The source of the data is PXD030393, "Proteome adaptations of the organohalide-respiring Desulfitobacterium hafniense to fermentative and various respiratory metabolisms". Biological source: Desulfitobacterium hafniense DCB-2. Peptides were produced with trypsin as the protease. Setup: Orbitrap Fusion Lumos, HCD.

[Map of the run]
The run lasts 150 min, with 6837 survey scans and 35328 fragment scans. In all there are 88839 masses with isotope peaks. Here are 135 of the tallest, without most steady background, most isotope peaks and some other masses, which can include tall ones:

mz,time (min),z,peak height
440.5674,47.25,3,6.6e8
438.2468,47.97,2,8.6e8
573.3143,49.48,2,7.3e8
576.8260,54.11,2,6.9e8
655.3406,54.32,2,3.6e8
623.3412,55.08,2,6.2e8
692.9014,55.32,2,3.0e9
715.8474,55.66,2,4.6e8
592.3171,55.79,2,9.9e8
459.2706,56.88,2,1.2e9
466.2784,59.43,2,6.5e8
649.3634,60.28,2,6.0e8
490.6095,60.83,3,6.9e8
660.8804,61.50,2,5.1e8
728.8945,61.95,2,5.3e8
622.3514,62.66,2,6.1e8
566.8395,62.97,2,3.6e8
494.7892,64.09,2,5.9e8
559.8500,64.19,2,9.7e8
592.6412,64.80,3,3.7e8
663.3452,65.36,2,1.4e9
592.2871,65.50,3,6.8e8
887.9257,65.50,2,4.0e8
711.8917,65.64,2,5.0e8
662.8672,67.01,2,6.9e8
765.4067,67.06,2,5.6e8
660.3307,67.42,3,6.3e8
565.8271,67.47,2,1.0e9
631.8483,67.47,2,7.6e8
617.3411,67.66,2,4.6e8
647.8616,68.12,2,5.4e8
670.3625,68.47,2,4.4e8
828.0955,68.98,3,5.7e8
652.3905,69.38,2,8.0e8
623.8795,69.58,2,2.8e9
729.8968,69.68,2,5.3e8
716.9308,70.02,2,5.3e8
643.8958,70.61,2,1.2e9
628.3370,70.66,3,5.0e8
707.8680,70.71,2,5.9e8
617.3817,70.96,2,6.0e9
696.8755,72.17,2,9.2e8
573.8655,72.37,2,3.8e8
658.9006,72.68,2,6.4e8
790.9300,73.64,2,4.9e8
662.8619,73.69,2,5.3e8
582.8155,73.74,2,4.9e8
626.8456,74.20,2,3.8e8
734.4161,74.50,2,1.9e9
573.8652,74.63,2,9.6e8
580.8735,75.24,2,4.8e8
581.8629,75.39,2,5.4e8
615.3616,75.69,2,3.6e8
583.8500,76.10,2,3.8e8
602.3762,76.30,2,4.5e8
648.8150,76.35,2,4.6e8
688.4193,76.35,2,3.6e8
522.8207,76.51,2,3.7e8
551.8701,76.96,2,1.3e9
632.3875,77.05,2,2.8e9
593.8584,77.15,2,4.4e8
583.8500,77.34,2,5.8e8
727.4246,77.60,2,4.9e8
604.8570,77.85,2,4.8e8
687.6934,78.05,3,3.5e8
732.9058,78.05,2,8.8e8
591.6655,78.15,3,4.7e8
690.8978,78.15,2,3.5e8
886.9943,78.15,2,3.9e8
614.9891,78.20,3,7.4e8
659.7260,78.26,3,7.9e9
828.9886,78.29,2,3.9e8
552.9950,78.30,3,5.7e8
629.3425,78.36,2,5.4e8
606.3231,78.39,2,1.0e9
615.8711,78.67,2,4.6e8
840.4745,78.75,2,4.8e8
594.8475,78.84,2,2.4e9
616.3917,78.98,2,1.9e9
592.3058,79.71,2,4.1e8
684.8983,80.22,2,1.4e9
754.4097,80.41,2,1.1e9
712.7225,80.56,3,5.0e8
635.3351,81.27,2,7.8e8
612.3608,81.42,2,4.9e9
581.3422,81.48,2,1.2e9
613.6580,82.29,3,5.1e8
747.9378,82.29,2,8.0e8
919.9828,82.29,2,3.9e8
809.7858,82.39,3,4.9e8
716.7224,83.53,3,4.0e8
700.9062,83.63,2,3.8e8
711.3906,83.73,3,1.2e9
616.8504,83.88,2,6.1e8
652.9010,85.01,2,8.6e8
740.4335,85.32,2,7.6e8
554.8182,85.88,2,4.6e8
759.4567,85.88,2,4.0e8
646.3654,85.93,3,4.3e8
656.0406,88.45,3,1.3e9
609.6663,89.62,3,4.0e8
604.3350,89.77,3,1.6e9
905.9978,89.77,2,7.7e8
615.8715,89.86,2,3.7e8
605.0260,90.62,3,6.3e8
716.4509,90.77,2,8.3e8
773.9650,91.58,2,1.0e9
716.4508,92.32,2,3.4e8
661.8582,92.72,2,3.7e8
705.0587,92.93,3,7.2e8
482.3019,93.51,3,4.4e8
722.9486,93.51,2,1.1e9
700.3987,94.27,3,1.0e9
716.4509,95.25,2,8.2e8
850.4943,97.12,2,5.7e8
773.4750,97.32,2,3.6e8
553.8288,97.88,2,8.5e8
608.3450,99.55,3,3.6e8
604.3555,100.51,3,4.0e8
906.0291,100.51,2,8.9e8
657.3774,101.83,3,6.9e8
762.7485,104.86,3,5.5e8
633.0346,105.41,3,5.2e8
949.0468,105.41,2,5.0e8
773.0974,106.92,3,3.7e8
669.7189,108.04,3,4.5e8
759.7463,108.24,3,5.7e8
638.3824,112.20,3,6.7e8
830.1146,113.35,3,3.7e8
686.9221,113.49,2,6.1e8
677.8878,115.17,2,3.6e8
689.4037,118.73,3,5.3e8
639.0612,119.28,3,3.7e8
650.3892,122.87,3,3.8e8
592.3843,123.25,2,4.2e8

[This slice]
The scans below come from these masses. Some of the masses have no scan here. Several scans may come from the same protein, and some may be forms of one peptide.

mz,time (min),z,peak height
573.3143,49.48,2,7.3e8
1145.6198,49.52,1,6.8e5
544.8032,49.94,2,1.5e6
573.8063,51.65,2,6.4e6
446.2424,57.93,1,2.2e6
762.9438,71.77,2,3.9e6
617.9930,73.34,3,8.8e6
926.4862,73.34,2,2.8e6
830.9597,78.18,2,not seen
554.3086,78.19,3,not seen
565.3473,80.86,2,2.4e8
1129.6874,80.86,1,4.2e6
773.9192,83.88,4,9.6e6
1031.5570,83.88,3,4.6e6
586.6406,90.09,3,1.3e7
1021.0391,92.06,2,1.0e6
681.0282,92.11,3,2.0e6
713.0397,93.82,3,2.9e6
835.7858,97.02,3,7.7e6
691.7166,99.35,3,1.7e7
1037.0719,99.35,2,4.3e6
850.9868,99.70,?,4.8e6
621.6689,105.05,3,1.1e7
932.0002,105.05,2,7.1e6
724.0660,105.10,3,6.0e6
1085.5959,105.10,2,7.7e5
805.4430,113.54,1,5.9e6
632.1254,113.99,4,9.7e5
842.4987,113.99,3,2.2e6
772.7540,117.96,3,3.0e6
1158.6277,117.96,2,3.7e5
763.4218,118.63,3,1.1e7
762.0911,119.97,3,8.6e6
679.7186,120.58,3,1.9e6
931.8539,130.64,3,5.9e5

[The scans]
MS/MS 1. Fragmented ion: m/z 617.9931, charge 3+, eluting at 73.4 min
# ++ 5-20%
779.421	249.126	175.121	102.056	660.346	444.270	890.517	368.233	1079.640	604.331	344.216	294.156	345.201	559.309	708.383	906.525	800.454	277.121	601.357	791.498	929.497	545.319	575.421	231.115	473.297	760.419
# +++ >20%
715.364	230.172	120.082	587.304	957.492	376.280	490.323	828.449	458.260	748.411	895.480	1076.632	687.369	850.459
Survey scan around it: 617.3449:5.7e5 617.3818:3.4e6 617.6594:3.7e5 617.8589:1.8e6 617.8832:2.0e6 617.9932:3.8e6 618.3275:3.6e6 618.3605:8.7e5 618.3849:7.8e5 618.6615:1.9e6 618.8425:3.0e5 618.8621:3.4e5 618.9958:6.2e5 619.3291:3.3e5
Peak assignments: b4 = 715.364, whole tag = 230.172, immonium F = 120.082, b3 = 587.304, b6 = 957.492, y1 = 376.280, y2 = 490.323, b5 = 828.449, b2 = 458.260, y4 = 748.411, y5 = 895.480, a4 = 687.369, internal-EF-CO = 249.126, immonium E = 102.056, b1 = 344.216, a3 = 559.309, a5 = 800.454, internal-EF = 277.121, y3-H2O = 601.357, a6 = 929.497, y2-NH3 = 473.297
Possible sequences:
1. [+229.1629]-NNEQLEFEENK[+229.1629], confident, 99%

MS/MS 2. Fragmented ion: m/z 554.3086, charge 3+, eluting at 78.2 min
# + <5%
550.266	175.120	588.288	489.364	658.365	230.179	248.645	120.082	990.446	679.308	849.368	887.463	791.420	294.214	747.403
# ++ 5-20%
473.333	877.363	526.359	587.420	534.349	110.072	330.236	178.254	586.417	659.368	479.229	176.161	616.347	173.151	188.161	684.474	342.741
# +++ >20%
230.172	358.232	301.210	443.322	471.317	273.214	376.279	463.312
Peak assignments: whole tag = 230.172, y1 = 376.279, y2 = 473.333, b5 = 877.363, b3 = 588.288, b6 = 990.446, a5 = 849.368
Possible sequences:
1. [+229.1629]-ENDC[+57.0215]EIVVPK[+229.1629], probable, 90%

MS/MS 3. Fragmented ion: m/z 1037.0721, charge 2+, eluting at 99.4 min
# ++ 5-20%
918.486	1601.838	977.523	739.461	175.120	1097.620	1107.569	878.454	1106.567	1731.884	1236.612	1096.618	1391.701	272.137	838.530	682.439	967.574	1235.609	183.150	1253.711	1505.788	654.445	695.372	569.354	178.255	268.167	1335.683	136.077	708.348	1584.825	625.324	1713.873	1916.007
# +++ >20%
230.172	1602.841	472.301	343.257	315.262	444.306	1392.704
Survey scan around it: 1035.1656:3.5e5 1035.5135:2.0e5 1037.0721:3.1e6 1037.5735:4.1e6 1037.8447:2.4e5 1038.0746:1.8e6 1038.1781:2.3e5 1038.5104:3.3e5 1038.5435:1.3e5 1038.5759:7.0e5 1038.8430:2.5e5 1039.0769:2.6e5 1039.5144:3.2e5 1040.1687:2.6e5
Peak assignments: whole tag = 230.172, b2 = 472.301, b1 = 343.257, a1 = 315.262, a2 = 444.306, y15 = 1601.838, y9 = 977.523, b5 = 739.461, y1 = 175.120, b8 13C = 1097.620, y10 13C = 1107.569, y8 = 878.454, y10 = 1106.567, y11 13C = 1236.612, b8 = 1096.618, y13 = 1391.701, y2-NH3 = 272.137, b6 = 838.530, b4 = 682.439, b7 = 967.574, y11 = 1235.609, a4 = 654.445, b3 = 569.354, internal-PLG = 268.167, immonium Y = 136.077, y6 = 708.348, y15-NH3 = 1584.825, internal-PLGVEE = 625.324, y16-NH3 = 1713.873
Possible sequences:
1. [+229.1629]-IEPLGVEEVGLGQAYNR, confident, 99%

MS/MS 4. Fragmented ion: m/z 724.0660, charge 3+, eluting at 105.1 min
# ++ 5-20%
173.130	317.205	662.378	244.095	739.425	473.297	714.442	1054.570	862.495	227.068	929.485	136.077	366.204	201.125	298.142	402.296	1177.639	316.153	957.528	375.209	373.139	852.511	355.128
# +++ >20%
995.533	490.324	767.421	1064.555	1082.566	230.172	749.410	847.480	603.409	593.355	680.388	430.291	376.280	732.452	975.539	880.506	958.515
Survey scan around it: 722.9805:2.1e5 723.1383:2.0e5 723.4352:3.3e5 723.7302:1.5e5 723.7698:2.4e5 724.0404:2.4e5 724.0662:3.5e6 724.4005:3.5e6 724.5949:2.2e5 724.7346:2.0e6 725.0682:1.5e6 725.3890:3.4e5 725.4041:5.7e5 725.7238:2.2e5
Peak assignments: b7 = 995.533, y2 = 490.324, b5 = 767.421, b8-H2O = 1064.555, b8 = 1082.566, whole tag = 230.172, b5-H2O = 749.410, y5 = 847.480, y3 = 603.409, b3 = 593.355, b4 = 680.388, b2 = 430.291, y1 = 376.280, y4 = 732.452, y6 = 975.539, b6 = 880.506, y6-NH3 = 958.515, internal-SL-CO = 173.130, b1 = 317.205, b4-H2O = 662.378, internal-QD = 244.095, a5 = 739.425, y2-NH3 = 473.297, y4-H2O = 714.442, a8 = 1054.570, b6-H2O = 862.495, immonium Y = 136.077, internal-SL = 201.125, internal-SLD-H2O = 298.142, a2 = 402.296, b9-H2O = 1177.639, internal-SLD = 316.153, y6-H2O = 957.528, internal-QDE = 373.139, a6 = 852.511, internal-QDE-H2O = 355.128
Possible sequences:
1. [+229.1629]-SIYSSLDSIQDELNK[+229.1629], confident, 99%

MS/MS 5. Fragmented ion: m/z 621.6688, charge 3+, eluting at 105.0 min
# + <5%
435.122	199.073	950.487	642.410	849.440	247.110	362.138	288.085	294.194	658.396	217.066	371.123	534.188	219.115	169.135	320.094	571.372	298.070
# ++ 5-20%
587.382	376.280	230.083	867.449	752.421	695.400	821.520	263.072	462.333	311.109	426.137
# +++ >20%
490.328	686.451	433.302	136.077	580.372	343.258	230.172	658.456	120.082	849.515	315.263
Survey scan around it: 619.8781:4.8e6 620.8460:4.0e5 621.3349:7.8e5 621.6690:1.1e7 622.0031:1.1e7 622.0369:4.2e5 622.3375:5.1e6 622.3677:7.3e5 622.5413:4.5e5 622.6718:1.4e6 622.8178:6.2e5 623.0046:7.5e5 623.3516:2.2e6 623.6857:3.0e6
Peak assignments: b2 = 490.328, b4 = 686.451, y2 = 433.302, immonium Y = 136.077, y3 = 580.372, b1 = 343.258, whole tag = 230.172, a4 = 658.456, immonium F = 120.082, b5 = 849.515, a1 = 315.263, b3 = 587.382, y1 = 376.280, y6 = 867.449, y5 = 752.421, y4 = 695.400, a5 = 821.520, internal-M[+15.9949]D = 263.072, a2 = 462.333, internal-YM[+15.9949] = 311.109, internal-YM[+15.9949]D = 426.137, internal-M[+15.9949]DGD = 435.122, y7-CH4SO = 950.487, y6-H2O = 849.440, internal-DGD = 288.085, internal-M[+15.9949]DG = 320.094
Possible sequences:
1. [+229.1629]-IFPVYM[+15.9949]DGDFGK[+229.1629], confident, 99%

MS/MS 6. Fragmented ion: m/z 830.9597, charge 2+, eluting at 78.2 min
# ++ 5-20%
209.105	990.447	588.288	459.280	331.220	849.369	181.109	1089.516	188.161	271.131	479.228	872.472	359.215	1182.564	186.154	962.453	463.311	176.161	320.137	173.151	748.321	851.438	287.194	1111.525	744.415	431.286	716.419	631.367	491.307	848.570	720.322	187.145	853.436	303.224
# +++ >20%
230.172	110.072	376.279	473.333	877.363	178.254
Same neutral mass as scan 2, at another charge and at about the same time. Recurring here: scan 2's b3, b5, b6, y1 and y2.
Peak assignments: whole tag = 230.172, y1 = 376.279, y2 = 473.333, b5 = 877.363, b6 = 990.447, b3 = 588.288, a1 = 331.220, a5 = 849.369, b7 = 1089.516, b1 = 359.215, a6 = 962.453, b4 = 748.321, a4 = 720.322
Possible sequences:
1. [+229.1629]-ENDC[+57.0215]EIVVPK[+229.1629], confident, 99%

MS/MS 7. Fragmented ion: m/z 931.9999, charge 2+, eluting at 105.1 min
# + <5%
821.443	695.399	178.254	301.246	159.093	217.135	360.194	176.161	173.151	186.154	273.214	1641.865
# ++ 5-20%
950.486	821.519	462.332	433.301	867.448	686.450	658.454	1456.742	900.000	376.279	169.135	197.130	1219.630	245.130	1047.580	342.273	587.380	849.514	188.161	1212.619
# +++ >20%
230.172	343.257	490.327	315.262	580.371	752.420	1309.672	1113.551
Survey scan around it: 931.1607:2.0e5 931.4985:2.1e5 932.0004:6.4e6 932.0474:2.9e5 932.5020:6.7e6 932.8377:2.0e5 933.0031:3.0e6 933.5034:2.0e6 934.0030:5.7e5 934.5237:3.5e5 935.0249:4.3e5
Same neutral mass as scan 5, at another charge and at about the same time. Shared peaks include scan 5's b4, b5, y1, y2, y3, y4, y5 and y6.
Peak assignments: whole tag = 230.172, b1 = 343.257, b2 = 490.327, a1 = 315.262, y3 = 580.371, y5 = 752.420, y10-CH4SO = 1309.672, y8-CH4SO = 1113.551, y7-CH4SO = 950.486, a5 = 821.519, a2 = 462.332, y2 = 433.301, y6 = 867.448, b4 = 686.450, a4 = 658.454, y11-CH4SO = 1456.742, p-CH4SO^2 = 900.000, y1 = 376.279, internal-PV-CO = 169.135, internal-PV = 197.130, b9-CH4SO = 1219.630, internal-FP = 245.130, b7-CH4SO = 1047.580, b3 = 587.380, b5 = 849.514, y9-CH4SO = 1212.619, y4 = 695.399, internal-FP-CO = 217.135, internal-PVY = 360.194
Possible sequences:
1. [+229.1629]-IFPVYM[+15.9949]DGDFGK[+229.1629], confident, 99%

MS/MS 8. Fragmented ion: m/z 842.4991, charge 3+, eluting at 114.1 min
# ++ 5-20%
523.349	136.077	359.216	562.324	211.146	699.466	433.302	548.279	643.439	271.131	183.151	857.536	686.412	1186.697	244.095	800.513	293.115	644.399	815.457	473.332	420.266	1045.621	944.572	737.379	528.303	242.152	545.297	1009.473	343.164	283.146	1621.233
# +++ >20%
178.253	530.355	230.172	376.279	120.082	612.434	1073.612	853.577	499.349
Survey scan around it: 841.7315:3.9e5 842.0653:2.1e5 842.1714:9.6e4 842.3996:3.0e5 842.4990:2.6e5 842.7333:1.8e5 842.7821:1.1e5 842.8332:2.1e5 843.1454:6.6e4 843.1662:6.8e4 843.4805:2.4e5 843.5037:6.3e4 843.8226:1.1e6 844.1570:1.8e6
Peak assignments: y3 = 530.355, whole tag = 230.172, y1 = 376.279, b4 = 612.434, b9 = 1073.612, y6 = 853.577, b3 = 499.349, internal-PL = 211.146, b5 = 699.466, y2 = 433.302, y4 = 643.439, internal-PL-CO = 183.151, b7 = 857.536, b10 = 1186.697, internal-QD = 244.095, b6 = 800.513, a9 = 1045.621, b8 = 944.572, internal-LQ = 242.152, internal-QDV = 343.164
Possible sequences:
1. [+229.1629]-VGILSTGSELQDVGSPLLPGK[+229.1629], confident, 99%

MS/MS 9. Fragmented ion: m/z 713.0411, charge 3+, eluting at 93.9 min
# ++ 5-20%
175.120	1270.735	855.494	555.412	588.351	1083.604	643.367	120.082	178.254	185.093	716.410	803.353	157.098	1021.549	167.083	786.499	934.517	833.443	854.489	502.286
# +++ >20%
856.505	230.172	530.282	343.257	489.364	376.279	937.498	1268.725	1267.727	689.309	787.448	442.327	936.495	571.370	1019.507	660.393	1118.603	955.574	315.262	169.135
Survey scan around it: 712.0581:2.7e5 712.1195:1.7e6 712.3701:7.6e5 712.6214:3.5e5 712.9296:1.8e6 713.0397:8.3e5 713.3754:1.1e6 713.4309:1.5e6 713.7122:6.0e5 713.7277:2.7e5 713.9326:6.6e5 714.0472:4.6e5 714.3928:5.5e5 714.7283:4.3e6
Peak assignments: whole tag = 230.172, b3 = 530.282, y8 = 787.448, b7 = 1019.507, y11 = 1118.603, y1 = 175.120, y6 = 588.351, b4 = 643.367, immonium F = 120.082, y7 = 716.410, y10 = 1021.549, y9 = 934.517, b5 = 833.443, a3 = 502.286
Possible sequences:
1. [+229.1629]-NGEIW[+3.9949]ADPSFAQGSGVIR, probable, 90%

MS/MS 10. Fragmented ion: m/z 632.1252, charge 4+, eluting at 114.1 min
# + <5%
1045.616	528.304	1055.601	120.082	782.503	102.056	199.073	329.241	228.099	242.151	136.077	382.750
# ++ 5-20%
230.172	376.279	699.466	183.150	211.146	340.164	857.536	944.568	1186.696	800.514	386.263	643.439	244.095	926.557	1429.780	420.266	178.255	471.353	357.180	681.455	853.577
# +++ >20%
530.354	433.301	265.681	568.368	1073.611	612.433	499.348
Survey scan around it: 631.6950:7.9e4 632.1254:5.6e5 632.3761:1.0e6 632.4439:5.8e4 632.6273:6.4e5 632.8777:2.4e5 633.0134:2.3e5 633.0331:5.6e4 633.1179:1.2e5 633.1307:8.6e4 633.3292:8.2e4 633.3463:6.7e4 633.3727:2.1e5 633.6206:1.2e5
Same neutral mass as scan 8, in a different charge state and at about the same time. Shared peaks include scan 8's b8, b9, b10, y1, y2, y3, y4 and y6.
Peak assignments: y3 = 530.354, y2 = 433.301, y3^2 = 265.681, b9 = 1073.611, b4 = 612.433, b3 = 499.348, whole tag = 230.172, y1 = 376.279, b5 = 699.466, internal-PL-CO = 183.150, internal-PL = 211.146, b7 = 857.536, b8 = 944.568, b10 = 1186.696, b6 = 800.514, b2 = 386.263, y4 = 643.439, internal-QD = 244.095, b8-H2O = 926.557, b12 = 1429.780, a3 = 471.353, internal-LQD = 357.180, b5-H2O = 681.455, y6 = 853.577, a9 = 1045.616, b9-H2O = 1055.601, b6-H2O = 782.503, immonium E = 102.056, b1 = 329.241, internal-LQ = 242.151
Possible sequences:
1. [+229.1629]-VGILSTGSELQDVGSPLLPGK[+229.1629], confident, 99%

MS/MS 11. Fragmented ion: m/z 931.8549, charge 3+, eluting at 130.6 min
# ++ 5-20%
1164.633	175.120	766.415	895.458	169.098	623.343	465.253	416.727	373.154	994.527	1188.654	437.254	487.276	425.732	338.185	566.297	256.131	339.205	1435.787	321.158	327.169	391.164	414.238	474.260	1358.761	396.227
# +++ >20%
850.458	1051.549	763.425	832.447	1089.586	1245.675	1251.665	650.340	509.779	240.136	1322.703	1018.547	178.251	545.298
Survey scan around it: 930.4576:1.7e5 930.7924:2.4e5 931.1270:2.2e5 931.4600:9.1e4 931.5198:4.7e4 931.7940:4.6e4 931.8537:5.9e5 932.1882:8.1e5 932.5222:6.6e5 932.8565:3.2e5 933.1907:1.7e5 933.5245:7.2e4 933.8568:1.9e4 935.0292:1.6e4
Peak assignments: b6 = 850.458, y9 = 1051.549, b5 = 763.425, b6-H2O = 832.447, b9 = 1089.586, b11 = 1245.675, y11 = 1251.665, b4 = 650.340, internal-PAA = 240.136, y12 = 1322.703, b8 = 1018.547, y10 = 1164.633, y1 = 175.120, y6 = 766.415, y7 = 895.458, internal-PA = 169.098, y8 = 994.527, b10 = 1188.654, y3 = 437.254, b3 = 487.276, y2 = 338.185, y4 = 566.297, internal-SPA = 256.131, internal-PAAV = 339.205, y13 = 1435.787, y2-NH3 = 321.158, internal-SPAA = 327.169, b12 = 1358.761, internal-PAAVG = 396.227
Possible sequences:
1. [+229.1629]-AGEYLSPAAVGLLASLGVETVEVYR, confident, 99%

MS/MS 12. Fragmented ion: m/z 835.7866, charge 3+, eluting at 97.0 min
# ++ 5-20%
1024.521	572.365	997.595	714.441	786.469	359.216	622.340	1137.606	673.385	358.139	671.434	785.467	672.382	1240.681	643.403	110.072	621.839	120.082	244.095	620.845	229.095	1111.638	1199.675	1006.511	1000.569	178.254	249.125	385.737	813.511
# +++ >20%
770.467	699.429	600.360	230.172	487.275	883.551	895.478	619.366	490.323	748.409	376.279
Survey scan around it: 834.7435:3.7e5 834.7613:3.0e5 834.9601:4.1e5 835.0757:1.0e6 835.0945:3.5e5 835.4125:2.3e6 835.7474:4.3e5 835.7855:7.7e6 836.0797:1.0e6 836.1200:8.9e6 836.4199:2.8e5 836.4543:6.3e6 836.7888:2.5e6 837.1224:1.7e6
Compared with scan 1, the neutral mass is about 653.38 Da heavier. Shared peaks include scan 1's y1, y2, y4 and y5. Shifted by that mass: that scan's b1 to 997.595 (b7 here), b2 to 1111.638 (b8 here), b3 to 1240.681 (b9 here).
Peak assignments: b5 = 770.467, b4 = 699.429, b3 = 600.360, whole tag = 230.172, b2 = 487.275, b6 = 883.551, y5 = 895.478, y3 = 619.366, y2 = 490.323, y4 = 748.409, y1 = 376.279, y6 = 1024.521, a3 = 572.365, b7 = 997.595, b1 = 359.216, y7 = 1137.606, internal-NNE = 358.139, a4 = 671.434, b9 = 1240.681, immonium F = 120.082, internal-NE = 244.095, internal-NN = 229.095, b8 = 1111.638, y6-H2O = 1006.511
Possible sequences:
1. [+229.1629]-EQLVALNNEQLEFEENK[+229.1629], confident, 99%

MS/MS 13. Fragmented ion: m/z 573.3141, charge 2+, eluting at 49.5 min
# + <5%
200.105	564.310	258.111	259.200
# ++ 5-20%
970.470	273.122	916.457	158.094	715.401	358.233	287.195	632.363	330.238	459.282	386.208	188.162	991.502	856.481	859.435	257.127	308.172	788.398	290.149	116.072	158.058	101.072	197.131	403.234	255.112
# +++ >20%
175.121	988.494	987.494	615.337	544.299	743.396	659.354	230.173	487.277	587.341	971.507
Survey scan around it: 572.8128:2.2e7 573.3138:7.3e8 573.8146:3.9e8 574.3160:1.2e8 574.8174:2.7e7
Peak assignments: y1 = 175.121, b5 = 615.337, b4 = 544.299, b6 = 743.396, y6 = 659.354, whole tag = 230.173, b3 = 487.277, a5 = 587.341, b8 = 971.507, y2-NH3 = 273.122, y1-NH3 = 158.094, a6 = 715.401, b2 = 358.233, b1 = 287.195, a2 = 330.238, a3 = 459.282, y3-NH3 = 386.208, b7 = 856.481, y8 = 859.435, internal-GAQ = 257.127, y7 = 788.398, y2 = 290.149, immonium Q = 101.072, y3 = 403.234, internal-AQ = 200.105, p-H2O^2 = 564.310, internal-AEG = 258.111, a1 = 259.200
Possible sequences:
1. [+229.1629]-GAEGAQLDR, confident, 99%

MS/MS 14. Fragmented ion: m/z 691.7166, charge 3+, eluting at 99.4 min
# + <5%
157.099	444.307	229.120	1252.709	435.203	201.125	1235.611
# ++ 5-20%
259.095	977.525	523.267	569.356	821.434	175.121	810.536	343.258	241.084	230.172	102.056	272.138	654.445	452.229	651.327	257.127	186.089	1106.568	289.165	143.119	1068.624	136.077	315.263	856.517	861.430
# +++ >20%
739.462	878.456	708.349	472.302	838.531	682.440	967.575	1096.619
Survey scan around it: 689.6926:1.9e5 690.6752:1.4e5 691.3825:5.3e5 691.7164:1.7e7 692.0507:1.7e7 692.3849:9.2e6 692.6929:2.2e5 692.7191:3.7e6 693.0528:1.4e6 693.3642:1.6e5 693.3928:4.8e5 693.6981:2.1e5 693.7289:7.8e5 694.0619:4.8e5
The same neutral mass as scan 3, at another charge and at about the same time. The peaks in common include that scan's b7, b8, y1, y6, y8, y9, y10 and y11.
Peak assignments: b5 = 739.462, y8 = 878.456, y6 = 708.349, b2 = 472.302, b6 = 838.531, b4 = 682.440, b7 = 967.575, b8 = 1096.619, internal-EE = 259.095, y9 = 977.525, y4 = 523.267, b3 = 569.356, y7 = 821.434, y1 = 175.121, a6 = 810.536, b1 = 343.258, internal-EE-H2O = 241.084, whole tag = 230.172, immonium E = 102.056, y2-NH3 = 272.138, a4 = 654.445, y3 = 452.229, y5 = 651.327, internal-GQA = 257.127, internal-GQ = 186.089, y10 = 1106.568, y2 = 289.165, a8 = 1068.624, immonium Y = 136.077, a1 = 315.263, y8-NH3 = 861.430, internal-GV = 157.099, a2 = 444.307, internal-VE = 229.120, b10 = 1252.709, y3-NH3 = 435.203, internal-VE-CO = 201.125, y11 = 1235.611
Possible sequences:
1. [+229.1629]-IEPLGVEEVGLGQAYNR, confident, 99%

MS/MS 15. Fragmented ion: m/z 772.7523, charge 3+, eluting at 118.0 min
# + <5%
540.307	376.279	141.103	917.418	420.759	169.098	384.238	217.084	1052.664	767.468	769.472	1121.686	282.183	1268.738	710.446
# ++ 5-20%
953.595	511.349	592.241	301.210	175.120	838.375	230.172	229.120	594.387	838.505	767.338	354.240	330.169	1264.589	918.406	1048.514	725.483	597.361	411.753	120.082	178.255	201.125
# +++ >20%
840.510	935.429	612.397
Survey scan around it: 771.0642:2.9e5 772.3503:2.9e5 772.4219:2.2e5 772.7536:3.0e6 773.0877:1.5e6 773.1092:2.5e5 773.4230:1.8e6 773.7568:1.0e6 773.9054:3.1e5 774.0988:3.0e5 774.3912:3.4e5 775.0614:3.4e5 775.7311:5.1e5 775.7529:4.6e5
Peak assignments: b6 = 840.510, y8 = 935.429, b4 = 612.397, b7 = 953.595, b3 = 511.349, y4-NH3 = 592.241, b1 = 301.210, y1 = 175.120, y7 = 838.375, whole tag = 230.172, internal-LD = 229.120, b4-H2O = 594.387, y6 = 767.338, internal-TLD = 330.169, y11 = 1264.589, y8-NH3 = 918.406, y9 = 1048.514, b5 = 725.483, internal-LD-CO = 201.125, internal-PLTLD = 540.307, internal-PA-CO = 141.103, y8-H2O = 917.418, internal-PA = 169.098, internal-SE = 217.084, b8 = 1052.664, b9-H2O = 1121.686, internal-IPA = 282.183, b10 = 1268.738
Possible sequences:
1. [+229.1629]-APLTLDIVSEIPAGTW[+31.9898]SER, probable, 85%

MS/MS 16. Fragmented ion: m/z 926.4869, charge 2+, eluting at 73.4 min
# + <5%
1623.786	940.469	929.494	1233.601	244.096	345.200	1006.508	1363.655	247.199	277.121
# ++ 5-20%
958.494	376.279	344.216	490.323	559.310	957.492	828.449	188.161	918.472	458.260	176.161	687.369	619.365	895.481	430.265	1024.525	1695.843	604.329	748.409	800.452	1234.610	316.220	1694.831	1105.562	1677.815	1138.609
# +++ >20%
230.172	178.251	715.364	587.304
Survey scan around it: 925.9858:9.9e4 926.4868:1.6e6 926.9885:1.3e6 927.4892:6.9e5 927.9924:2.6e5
Same neutral mass as scan 1, in a different charge state and at about the same time. Recurring here: scan 1's b3, b4, b5, b6, y1, y2, y4 and y5.
Peak assignments: whole tag = 230.172, b4 = 715.364, b3 = 587.304, y1 = 376.279, b1 = 344.216, y2 = 490.323, a3 = 559.310, b6 = 957.492, b5 = 828.449, b2 = 458.260, a4 = 687.369, y3 = 619.365, y5 = 895.481, a2 = 430.265, y6 = 1024.525, y4 = 748.409, a5 = 800.452, a1 = 316.220, b6-NH3 = 940.469, a6 = 929.494, b8 = 1233.601, internal-NE = 244.096, y6-H2O = 1006.508, internal-EF = 277.121
Possible sequences:
1. [+229.1629]-NNEQLEFEENK[+229.1629], confident, 99%

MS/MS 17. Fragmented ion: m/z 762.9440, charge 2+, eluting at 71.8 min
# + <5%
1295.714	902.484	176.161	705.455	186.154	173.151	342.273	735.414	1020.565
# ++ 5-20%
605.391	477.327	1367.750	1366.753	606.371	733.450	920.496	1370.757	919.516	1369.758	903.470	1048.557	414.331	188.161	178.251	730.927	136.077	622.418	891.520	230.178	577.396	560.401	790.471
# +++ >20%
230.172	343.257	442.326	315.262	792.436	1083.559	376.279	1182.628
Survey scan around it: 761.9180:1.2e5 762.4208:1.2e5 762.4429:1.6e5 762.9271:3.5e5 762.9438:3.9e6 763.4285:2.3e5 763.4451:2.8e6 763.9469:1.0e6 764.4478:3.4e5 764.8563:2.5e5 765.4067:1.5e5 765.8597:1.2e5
Peak assignments: whole tag = 230.172, b1 = 343.257, b2 = 442.326, a1 = 315.262, y5 = 792.436, y7 = 1083.559, y1 = 376.279, y8 = 1182.628, b3 = 605.391, y2 = 477.327, y3 = 606.371, b4 = 733.450, y6 = 920.496, b6 = 919.516, y6-NH3 = 903.470, b7 = 1048.557, a2 = 414.331, immonium Y = 136.077, a6 = 891.520, a3 = 577.396, b5 = 790.471, b6-NH3 = 902.484, a4 = 705.455, y4 = 735.414, a7 = 1020.565
Possible sequences:
1. [+229.1629]-IVYQGEETK[+229.1629], confident, 99%

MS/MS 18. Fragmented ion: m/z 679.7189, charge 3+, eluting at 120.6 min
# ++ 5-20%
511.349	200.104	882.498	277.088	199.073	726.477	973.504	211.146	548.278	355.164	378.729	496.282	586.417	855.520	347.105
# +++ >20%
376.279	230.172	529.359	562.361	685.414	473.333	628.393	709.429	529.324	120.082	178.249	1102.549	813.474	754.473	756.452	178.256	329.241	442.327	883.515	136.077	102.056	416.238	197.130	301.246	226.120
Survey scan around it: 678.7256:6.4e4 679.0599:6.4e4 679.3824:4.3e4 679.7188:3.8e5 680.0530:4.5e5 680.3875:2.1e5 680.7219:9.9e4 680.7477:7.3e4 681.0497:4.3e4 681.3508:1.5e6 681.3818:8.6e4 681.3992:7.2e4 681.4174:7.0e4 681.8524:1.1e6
Peak assignments: y1 = 376.279, whole tag = 230.172, y2 = 562.361, b5 = 685.414, b4 = 628.393, y3 = 709.429, b3 = 529.324, immonium F = 120.082, b9 = 1102.549, b7 = 813.474, b6 = 756.452, immonium E = 102.056, b2 = 416.238, b8 = 973.504, internal-GC[+57.0215]E = 347.105
Possible sequences:
1. [+229.1629]-DALVGAGC[+57.0215]ELLFWK[+229.1629], confident, 99%

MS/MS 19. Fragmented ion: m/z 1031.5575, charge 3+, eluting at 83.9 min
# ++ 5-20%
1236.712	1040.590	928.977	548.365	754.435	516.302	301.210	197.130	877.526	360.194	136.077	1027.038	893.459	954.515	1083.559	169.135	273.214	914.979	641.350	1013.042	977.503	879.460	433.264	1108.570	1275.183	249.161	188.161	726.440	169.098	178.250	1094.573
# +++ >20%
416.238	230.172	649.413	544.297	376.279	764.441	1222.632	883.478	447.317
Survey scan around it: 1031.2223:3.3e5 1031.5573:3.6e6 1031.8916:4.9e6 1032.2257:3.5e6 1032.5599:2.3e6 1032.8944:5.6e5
Peak assignments: b2 = 416.238, whole tag = 230.172, y4 = 649.413, b3 = 544.297, y1 = 376.279, y5 = 764.441, b20^2 = 1222.632, b6 = 883.478, y2 = 447.317, y9 = 1236.712, y7 = 1040.590, b15^2 = 928.977, y3 = 548.365, b5 = 754.435, a3 = 516.302, b1 = 301.210, internal-PV = 197.130, y6 = 877.526, internal-PVY = 360.194, immonium Y = 136.077, b17^2 = 1027.038, b14^2 = 893.459, b7 = 954.515, b8 = 1083.559, internal-PV-CO = 169.135, a1 = 273.214, b4 = 641.350, b16^2 = 977.503, b18^2 = 1108.570, y21^2 = 1275.183, a5 = 726.440, internal-PA = 169.098
Possible sequences:
1. [+229.1629]-ADQPIEAERPAYQSAPVYIDTTAK[+229.1629], confident, 99%

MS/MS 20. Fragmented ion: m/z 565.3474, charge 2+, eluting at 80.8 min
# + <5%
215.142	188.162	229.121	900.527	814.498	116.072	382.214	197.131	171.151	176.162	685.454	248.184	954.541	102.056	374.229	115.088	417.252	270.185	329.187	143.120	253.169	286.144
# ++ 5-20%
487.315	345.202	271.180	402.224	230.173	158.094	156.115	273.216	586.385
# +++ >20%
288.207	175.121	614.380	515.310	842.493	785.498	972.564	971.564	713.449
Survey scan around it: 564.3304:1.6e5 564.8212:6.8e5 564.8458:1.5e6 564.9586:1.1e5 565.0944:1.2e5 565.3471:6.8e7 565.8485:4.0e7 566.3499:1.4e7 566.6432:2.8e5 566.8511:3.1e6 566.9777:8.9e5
Peak assignments: y2 = 288.207, y1 = 175.121, b4 = 614.380, b3 = 515.310, b6 = 842.493, y7 = 785.498, b5 = 713.449, a3 = 487.315, b1 = 345.202, y2-NH3 = 271.180, b2 = 402.224, whole tag = 230.173, y1-NH3 = 158.094, a4 = 586.385, internal-VE = 229.121, a6 = 814.498, a5 = 685.454, immonium E = 102.056, a2 = 374.229, y3 = 417.252, internal-GIV = 270.185
Possible sequences:
1. [+229.1629]-DGIVVEIR, confident, 99%

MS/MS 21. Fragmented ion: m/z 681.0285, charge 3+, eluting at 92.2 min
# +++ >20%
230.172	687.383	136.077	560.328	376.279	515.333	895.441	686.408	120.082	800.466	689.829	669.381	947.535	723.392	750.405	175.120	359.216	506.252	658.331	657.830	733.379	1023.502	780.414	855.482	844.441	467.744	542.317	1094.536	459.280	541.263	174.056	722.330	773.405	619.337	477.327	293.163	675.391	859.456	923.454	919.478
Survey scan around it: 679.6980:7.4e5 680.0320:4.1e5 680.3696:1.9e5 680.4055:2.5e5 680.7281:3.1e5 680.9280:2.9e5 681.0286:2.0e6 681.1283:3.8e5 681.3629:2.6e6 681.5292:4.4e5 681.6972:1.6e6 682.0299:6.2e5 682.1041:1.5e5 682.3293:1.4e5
Peak assignments: whole tag = 230.172, y7 = 687.383, immonium Y = 136.077, b4 = 560.328, y5 = 515.333, b7 = 895.441, immonium F = 120.082, y8 = 800.466, y9 = 947.535, b5 = 723.392, y1 = 175.120, b8 = 1023.502, b6 = 780.414, b4-H2O = 542.317, b9 = 1094.536, b3 = 459.280
Possible sequences:
1. [+229.1629]-AGTTYGDQAFLGDGALVR, confident, 99%

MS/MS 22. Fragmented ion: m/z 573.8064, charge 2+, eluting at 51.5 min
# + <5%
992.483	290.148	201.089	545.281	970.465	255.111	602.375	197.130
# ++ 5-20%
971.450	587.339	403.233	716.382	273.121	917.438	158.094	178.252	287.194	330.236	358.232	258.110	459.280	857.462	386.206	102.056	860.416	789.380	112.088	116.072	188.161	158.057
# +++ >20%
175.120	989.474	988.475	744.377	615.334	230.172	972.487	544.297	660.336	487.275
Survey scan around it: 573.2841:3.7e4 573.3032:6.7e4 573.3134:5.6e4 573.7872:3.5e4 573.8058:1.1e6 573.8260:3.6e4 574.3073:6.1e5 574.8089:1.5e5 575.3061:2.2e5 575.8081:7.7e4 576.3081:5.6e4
Compared with scan 13, this peptide measures about 0.98 Da heavier. Recurring here: scan 13's b1, b2, b3, b4, b5, y1, y2 and y3. Shifted by that mass: that scan's b6 to 744.377, b7 to 857.462, b8 to 972.487, y6 to 660.336, y7 to 789.380.
Peak assignments: y1 = 175.120, b6 = 744.377, b5 = 615.334, whole tag = 230.172, b8 = 972.487, b4 = 544.297, y6 = 660.336, b3 = 487.275, a5 = 587.339, y3 = 403.233, a6 = 716.382, y2-NH3 = 273.121, y1-NH3 = 158.094, b1 = 287.194, a2 = 330.236, b2 = 358.232, internal-AEG = 258.110, a3 = 459.280, b7 = 857.462, y3-NH3 = 386.206, immonium E = 102.056, y8 = 860.416, y7 = 789.380, immonium R-NH3 = 112.088, y2 = 290.148, internal-AE = 201.089
Possible sequences:
1. [+229.1629]-GAEGAQ[+0.9840]LDR, confident, 99%

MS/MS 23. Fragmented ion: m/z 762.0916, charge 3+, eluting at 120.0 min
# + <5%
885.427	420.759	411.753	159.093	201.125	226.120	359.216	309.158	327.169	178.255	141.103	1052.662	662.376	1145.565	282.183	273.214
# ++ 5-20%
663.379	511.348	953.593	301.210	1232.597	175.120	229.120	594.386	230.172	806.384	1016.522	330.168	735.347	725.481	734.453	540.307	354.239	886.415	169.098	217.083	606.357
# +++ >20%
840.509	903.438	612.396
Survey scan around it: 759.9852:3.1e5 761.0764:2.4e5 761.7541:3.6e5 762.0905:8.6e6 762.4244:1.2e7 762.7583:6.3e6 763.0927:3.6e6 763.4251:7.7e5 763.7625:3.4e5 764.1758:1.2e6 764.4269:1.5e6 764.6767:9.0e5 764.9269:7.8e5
Compared with scan 15, the neutral mass is about 31.98 Da lighter. Shared peaks include that scan's b1, b3, b4, b5, b6, b7, b8 and y1. Shifted by that mass: that scan's y6 to 735.347, y7 to 806.384, y8 to 903.438, y9 to 1016.522, y11 to 1232.597.
Peak assignments: b6 = 840.509, y8 = 903.438, b4 = 612.396, b3 = 511.348, b7 = 953.593, b1 = 301.210, y11 = 1232.597, y1 = 175.120, internal-LD = 229.120, b4-H2O = 594.386, whole tag = 230.172, y7 = 806.384, y9 = 1016.522, internal-TLD = 330.168, y6 = 735.347, b5 = 725.481, internal-PLTLD = 540.307, y8-NH3 = 886.415, internal-PA = 169.098, internal-SE = 217.083, y8-H2O = 885.427, immonium W = 159.093, internal-LD-CO = 201.125, internal-PAG = 226.120, internal-PAGT = 327.169, internal-PA-CO = 141.103, b8 = 1052.662, y10 = 1145.565, internal-IPA = 282.183, a1 = 273.214
Possible sequences:
1. [+229.1629]-APLTLDIVSEIPAGTWSER, confident, 99%

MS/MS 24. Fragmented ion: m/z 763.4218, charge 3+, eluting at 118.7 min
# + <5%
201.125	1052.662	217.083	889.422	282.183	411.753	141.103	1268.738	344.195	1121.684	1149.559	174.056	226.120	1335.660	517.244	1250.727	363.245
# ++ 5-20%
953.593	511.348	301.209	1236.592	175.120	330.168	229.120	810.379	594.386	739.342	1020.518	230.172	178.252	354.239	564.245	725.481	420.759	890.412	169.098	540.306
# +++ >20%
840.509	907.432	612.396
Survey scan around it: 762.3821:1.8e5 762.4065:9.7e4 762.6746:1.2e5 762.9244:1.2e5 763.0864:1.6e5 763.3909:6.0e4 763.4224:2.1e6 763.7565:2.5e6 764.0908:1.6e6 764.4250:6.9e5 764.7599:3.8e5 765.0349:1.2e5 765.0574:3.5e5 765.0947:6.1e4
Relative to scan 23, the neutral mass is about 3.99 Da heavier. The peaks in common include that scan's b1, b3, b4, b5, b6, b7, b8 and y1. Shifted by that mass: that scan's y6 to 739.342, y7 to 810.379, y8 to 907.432, y9 to 1020.518, y10 to 1149.559.
Peak assignments: b6 = 840.509, y8 = 907.432, b4 = 612.396, b7 = 953.593, b3 = 511.348, b1 = 301.209, y11 = 1236.592, y1 = 175.120, internal-TLD = 330.168, internal-LD = 229.120, y7 = 810.379, b4-H2O = 594.386, y6 = 739.342, y9 = 1020.518, whole tag = 230.172, y4-NH3 = 564.245, b5 = 725.481, y8-NH3 = 890.412, internal-PA = 169.098, internal-PLTLD = 540.306, internal-LD-CO = 201.125, b8 = 1052.662, internal-SE = 217.083, y8-H2O = 889.422, internal-IPA = 282.183, internal-PA-CO = 141.103, b10 = 1268.738, b9-H2O = 1121.684, y10 = 1149.559, internal-PAG = 226.120, y12 = 1335.660, internal-PAGTW[+3.9949] = 517.244, b10-H2O = 1250.727
Possible sequences:
1. [+229.1629]-APLTLDIVSEIPAGTW[+3.9949]SER, probable, 85%

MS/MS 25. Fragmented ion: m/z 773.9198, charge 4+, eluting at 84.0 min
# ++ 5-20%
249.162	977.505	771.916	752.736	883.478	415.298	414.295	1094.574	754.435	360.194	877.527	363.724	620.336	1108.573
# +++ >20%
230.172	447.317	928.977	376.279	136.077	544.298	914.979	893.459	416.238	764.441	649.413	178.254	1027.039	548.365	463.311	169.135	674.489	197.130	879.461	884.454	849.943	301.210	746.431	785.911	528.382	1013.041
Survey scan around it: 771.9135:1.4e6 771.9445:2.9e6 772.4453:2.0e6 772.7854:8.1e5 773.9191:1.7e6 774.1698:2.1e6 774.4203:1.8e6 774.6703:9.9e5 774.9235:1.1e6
The same neutral mass as scan 19, in a different charge state and at about the same time. Shared peaks include scan 19's b17^2, b18^2, y1, y2, y3, y4, y5 and y6.
Peak assignments: whole tag = 230.172, y2 = 447.317, b15^2 = 928.977, y1 = 376.279, immonium Y = 136.077, b3 = 544.298, b14^2 = 893.459, b2 = 416.238, y5 = 764.441, y4 = 649.413, b17^2 = 1027.039, y3 = 548.365, internal-PV-CO = 169.135, internal-PV = 197.130, b14-H2O^2 = 884.454, b13^2 = 849.943, b1 = 301.210, y5-H2O = 746.431, b12^2 = 785.911, b16^2 = 977.505, b6 = 883.478, b5 = 754.435, internal-PVY = 360.194, y6 = 877.527, b9^2 = 620.336, b18^2 = 1108.573
Possible sequences:
1. [+229.1629]-ADQPIEAERPAYQSAPVYIDTTAK[+229.1629], confident, 99%

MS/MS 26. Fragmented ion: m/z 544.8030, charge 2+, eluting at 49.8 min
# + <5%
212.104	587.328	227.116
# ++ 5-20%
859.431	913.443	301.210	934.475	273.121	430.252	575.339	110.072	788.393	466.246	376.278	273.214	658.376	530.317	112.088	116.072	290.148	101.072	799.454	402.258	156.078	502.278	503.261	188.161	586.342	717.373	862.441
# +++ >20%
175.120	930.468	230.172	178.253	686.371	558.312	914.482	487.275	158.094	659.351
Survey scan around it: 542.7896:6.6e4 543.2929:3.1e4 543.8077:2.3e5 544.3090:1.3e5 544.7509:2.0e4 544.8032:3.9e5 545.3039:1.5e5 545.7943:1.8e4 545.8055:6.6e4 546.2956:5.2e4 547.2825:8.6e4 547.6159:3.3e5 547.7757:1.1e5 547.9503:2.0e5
Against scan 13, the neutral mass is about 57.02 Da lighter. Shared peaks include scan 13's y1, y2, y6 and y7. Shifted by that mass: that scan's b2 to 301.210 (b1 here), b3 to 430.252 (b2 here), b4 to 487.275 (b3 here), b5 to 558.312 (b4 here), b6 to 686.371 (b5 here).
Peak assignments: y1 = 175.120, whole tag = 230.172, b5 = 686.371, b4 = 558.312, b7 = 914.482, b3 = 487.275, y1-NH3 = 158.094, y6 = 659.351, b1 = 301.210, y2-NH3 = 273.121, b2 = 430.252, y7 = 788.393, a1 = 273.214, a5 = 658.376, a4 = 530.317, immonium R-NH3 = 112.088, y2 = 290.148, immonium Q = 101.072, b6 = 799.454, a2 = 402.258
Possible sequences:
1. [+229.1629]-AEGAQLDR, confident, 99%

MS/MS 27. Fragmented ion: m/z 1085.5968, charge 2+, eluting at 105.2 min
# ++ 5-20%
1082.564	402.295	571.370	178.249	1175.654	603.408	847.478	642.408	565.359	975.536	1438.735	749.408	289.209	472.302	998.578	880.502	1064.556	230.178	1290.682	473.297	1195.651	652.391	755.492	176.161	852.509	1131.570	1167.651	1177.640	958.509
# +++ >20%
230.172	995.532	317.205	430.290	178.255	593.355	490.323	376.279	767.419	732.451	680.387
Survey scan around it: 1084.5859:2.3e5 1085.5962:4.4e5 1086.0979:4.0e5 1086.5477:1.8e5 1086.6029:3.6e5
Same neutral mass as scan 4, in a different charge state and at about the same time. Shared peaks include that scan's b7, b8, y1, y2, y3, y4, y5 and y6.
Peak assignments: whole tag = 230.172, b7 = 995.532, b1 = 317.205, b2 = 430.290, b3 = 593.355, y2 = 490.323, y1 = 376.279, b5 = 767.419, y4 = 732.451, b4 = 680.387, b8 = 1082.564, a2 = 402.295, y8 = 1175.654, y3 = 603.408, y5 = 847.478, a3 = 565.359, y6 = 975.536, b11 = 1438.735, b5-H2O = 749.408, a1 = 289.209, b6 = 880.502, b8-H2O = 1064.556, y9 = 1290.682, y2-NH3 = 473.297, b9 = 1195.651, a4 = 652.391, a6 = 852.509, a9 = 1167.651, b9-H2O = 1177.640, y6-NH3 = 958.509
Possible sequences:
1. [+229.1629]-SIYSSLDSIQDELNK[+229.1629], confident, 99%

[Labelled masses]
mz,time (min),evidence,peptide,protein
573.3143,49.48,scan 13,[+229.1629]-GAEGAQLDR,YlqD protein (B8FW12)
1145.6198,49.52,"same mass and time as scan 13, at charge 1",[+229.1629]-GAEGAQLDR,YlqD protein (B8FW12)
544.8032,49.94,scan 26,[+229.1629]-AEGAQLDR,YlqD protein (B8FW12)
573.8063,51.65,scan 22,[+229.1629]-GAEGAQ[+0.9840]LDR,YlqD protein (B8FW12)
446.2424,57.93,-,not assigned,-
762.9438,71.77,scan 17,[+229.1629]-IVYQGEETK[+229.1629],Molybdopterin molybdenumtransferase (B8FTL5)
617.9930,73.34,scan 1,[+229.1629]-NNEQLEFEENK[+229.1629],YlqD protein (B8FW12)
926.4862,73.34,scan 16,[+229.1629]-NNEQLEFEENK[+229.1629],YlqD protein (B8FW12)
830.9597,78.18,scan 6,[+229.1629]-ENDC[+57.0215]EIVVPK[+229.1629],Glycolate oxidase iron-sulfur subunit (B8FWM0)
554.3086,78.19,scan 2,[+229.1629]-ENDC[+57.0215]EIVVPK[+229.1629],Glycolate oxidase iron-sulfur subunit (B8FWM0)
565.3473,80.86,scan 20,[+229.1629]-DGIVVEIR,YlqD protein (B8FW12)
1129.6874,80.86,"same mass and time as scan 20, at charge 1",[+229.1629]-DGIVVEIR,YlqD protein (B8FW12)
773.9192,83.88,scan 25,[+229.1629]-ADQPIEAERPAYQSAPVYIDTTAK[+229.1629],UDP-3-O-(3-hydroxymyristoyl)-like protein (B8FWK5)
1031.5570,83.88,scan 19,[+229.1629]-ADQPIEAERPAYQSAPVYIDTTAK[+229.1629],UDP-3-O-(3-hydroxymyristoyl)-like protein (B8FWK5)
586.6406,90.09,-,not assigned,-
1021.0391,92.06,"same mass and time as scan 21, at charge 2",[+229.1629]-AGTTYGDQAFLGDGALVR,UDP-3-O-(3-hydroxymyristoyl)-like protein (B8FWK5)
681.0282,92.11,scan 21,[+229.1629]-AGTTYGDQAFLGDGALVR,UDP-3-O-(3-hydroxymyristoyl)-like protein (B8FWK5)
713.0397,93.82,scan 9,[+229.1629]-NGEIW[+3.9949]ADPSFAQGSGVIR,Molybdopterin molybdenumtransferase (B8FTL5)
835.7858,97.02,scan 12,[+229.1629]-EQLVALNNEQLEFEENK[+229.1629],YlqD protein (B8FW12)
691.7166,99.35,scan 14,[+229.1629]-IEPLGVEEVGLGQAYNR,Molybdopterin molybdenumtransferase (B8FTL5)
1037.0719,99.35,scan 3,[+229.1629]-IEPLGVEEVGLGQAYNR,Molybdopterin molybdenumtransferase (B8FTL5)
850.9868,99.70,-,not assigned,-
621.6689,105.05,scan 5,[+229.1629]-IFPVYM[+15.9949]DGDFGK[+229.1629],Molybdopterin molybdenumtransferase (B8FTL5)
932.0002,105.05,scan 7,[+229.1629]-IFPVYM[+15.9949]DGDFGK[+229.1629],Molybdopterin molybdenumtransferase (B8FTL5)
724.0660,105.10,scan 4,[+229.1629]-SIYSSLDSIQDELNK[+229.1629],Glycolate oxidase iron-sulfur subunit (B8FWM0)
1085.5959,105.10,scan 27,[+229.1629]-SIYSSLDSIQDELNK[+229.1629],Glycolate oxidase iron-sulfur subunit (B8FWM0)
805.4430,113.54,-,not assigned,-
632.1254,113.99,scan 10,[+229.1629]-VGILSTGSELQDVGSPLLPGK[+229.1629],Molybdopterin molybdenumtransferase (B8FTL5)
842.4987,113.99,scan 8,[+229.1629]-VGILSTGSELQDVGSPLLPGK[+229.1629],Molybdopterin molybdenumtransferase (B8FTL5)
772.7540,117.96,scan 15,[+229.1629]-APLTLDIVSEIPAGTW[+31.9898]SER,Molybdopterin molybdenumtransferase (B8FTL5)
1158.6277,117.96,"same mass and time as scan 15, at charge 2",[+229.1629]-APLTLDIVSEIPAGTW[+31.9898]SER,Molybdopterin molybdenumtransferase (B8FTL5)
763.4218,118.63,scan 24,[+229.1629]-APLTLDIVSEIPAGTW[+3.9949]SER,Molybdopterin molybdenumtransferase (B8FTL5)
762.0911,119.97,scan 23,[+229.1629]-APLTLDIVSEIPAGTWSER,Molybdopterin molybdenumtransferase (B8FTL5)
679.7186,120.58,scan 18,[+229.1629]-DALVGAGC[+57.0215]ELLFWK[+229.1629],Molybdopterin molybdenumtransferase (B8FTL5)
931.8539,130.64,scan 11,[+229.1629]-AGEYLSPAAVGLLASLGVETVEVYR,Molybdopterin molybdenumtransferase (B8FTL5)

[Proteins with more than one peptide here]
- Scans 1, 12, 13, 16, 20, 22 and 26: 5 peptides of YlqD protein (Dhaf_0734, B8FW12). These scans cover residues 30-46, 57-65 and 129-136 of its 137 residues.
- Scans 2, 4, 6 and 27: 2 peptides of Glycolate oxidase iron-sulfur subunit (Dhaf_4517, B8FWM0). These scans cover residues 2-16 and 207-216 of its 434 residues.
- Scans 3, 5, 7, 8, 9, 10, 11, 14, 15, 17, 18, 23 and 24: 8 peptides of Molybdopterin molybdenumtransferase (Dhaf_4098, B8FTL5). These scans cover residues 18-34, 67-85, 133-141, 149-173, 177-197, 259-272, 325-336 and 352-369 of its 404 residues.
- Scans 19, 21 and 25: 2 peptides of UDP-3-O-(3-hydroxymyristoyl)-like protein (Dhaf_4502, B8FWK5). These scans cover residues 8-31 and 171-188 of its 322 residues.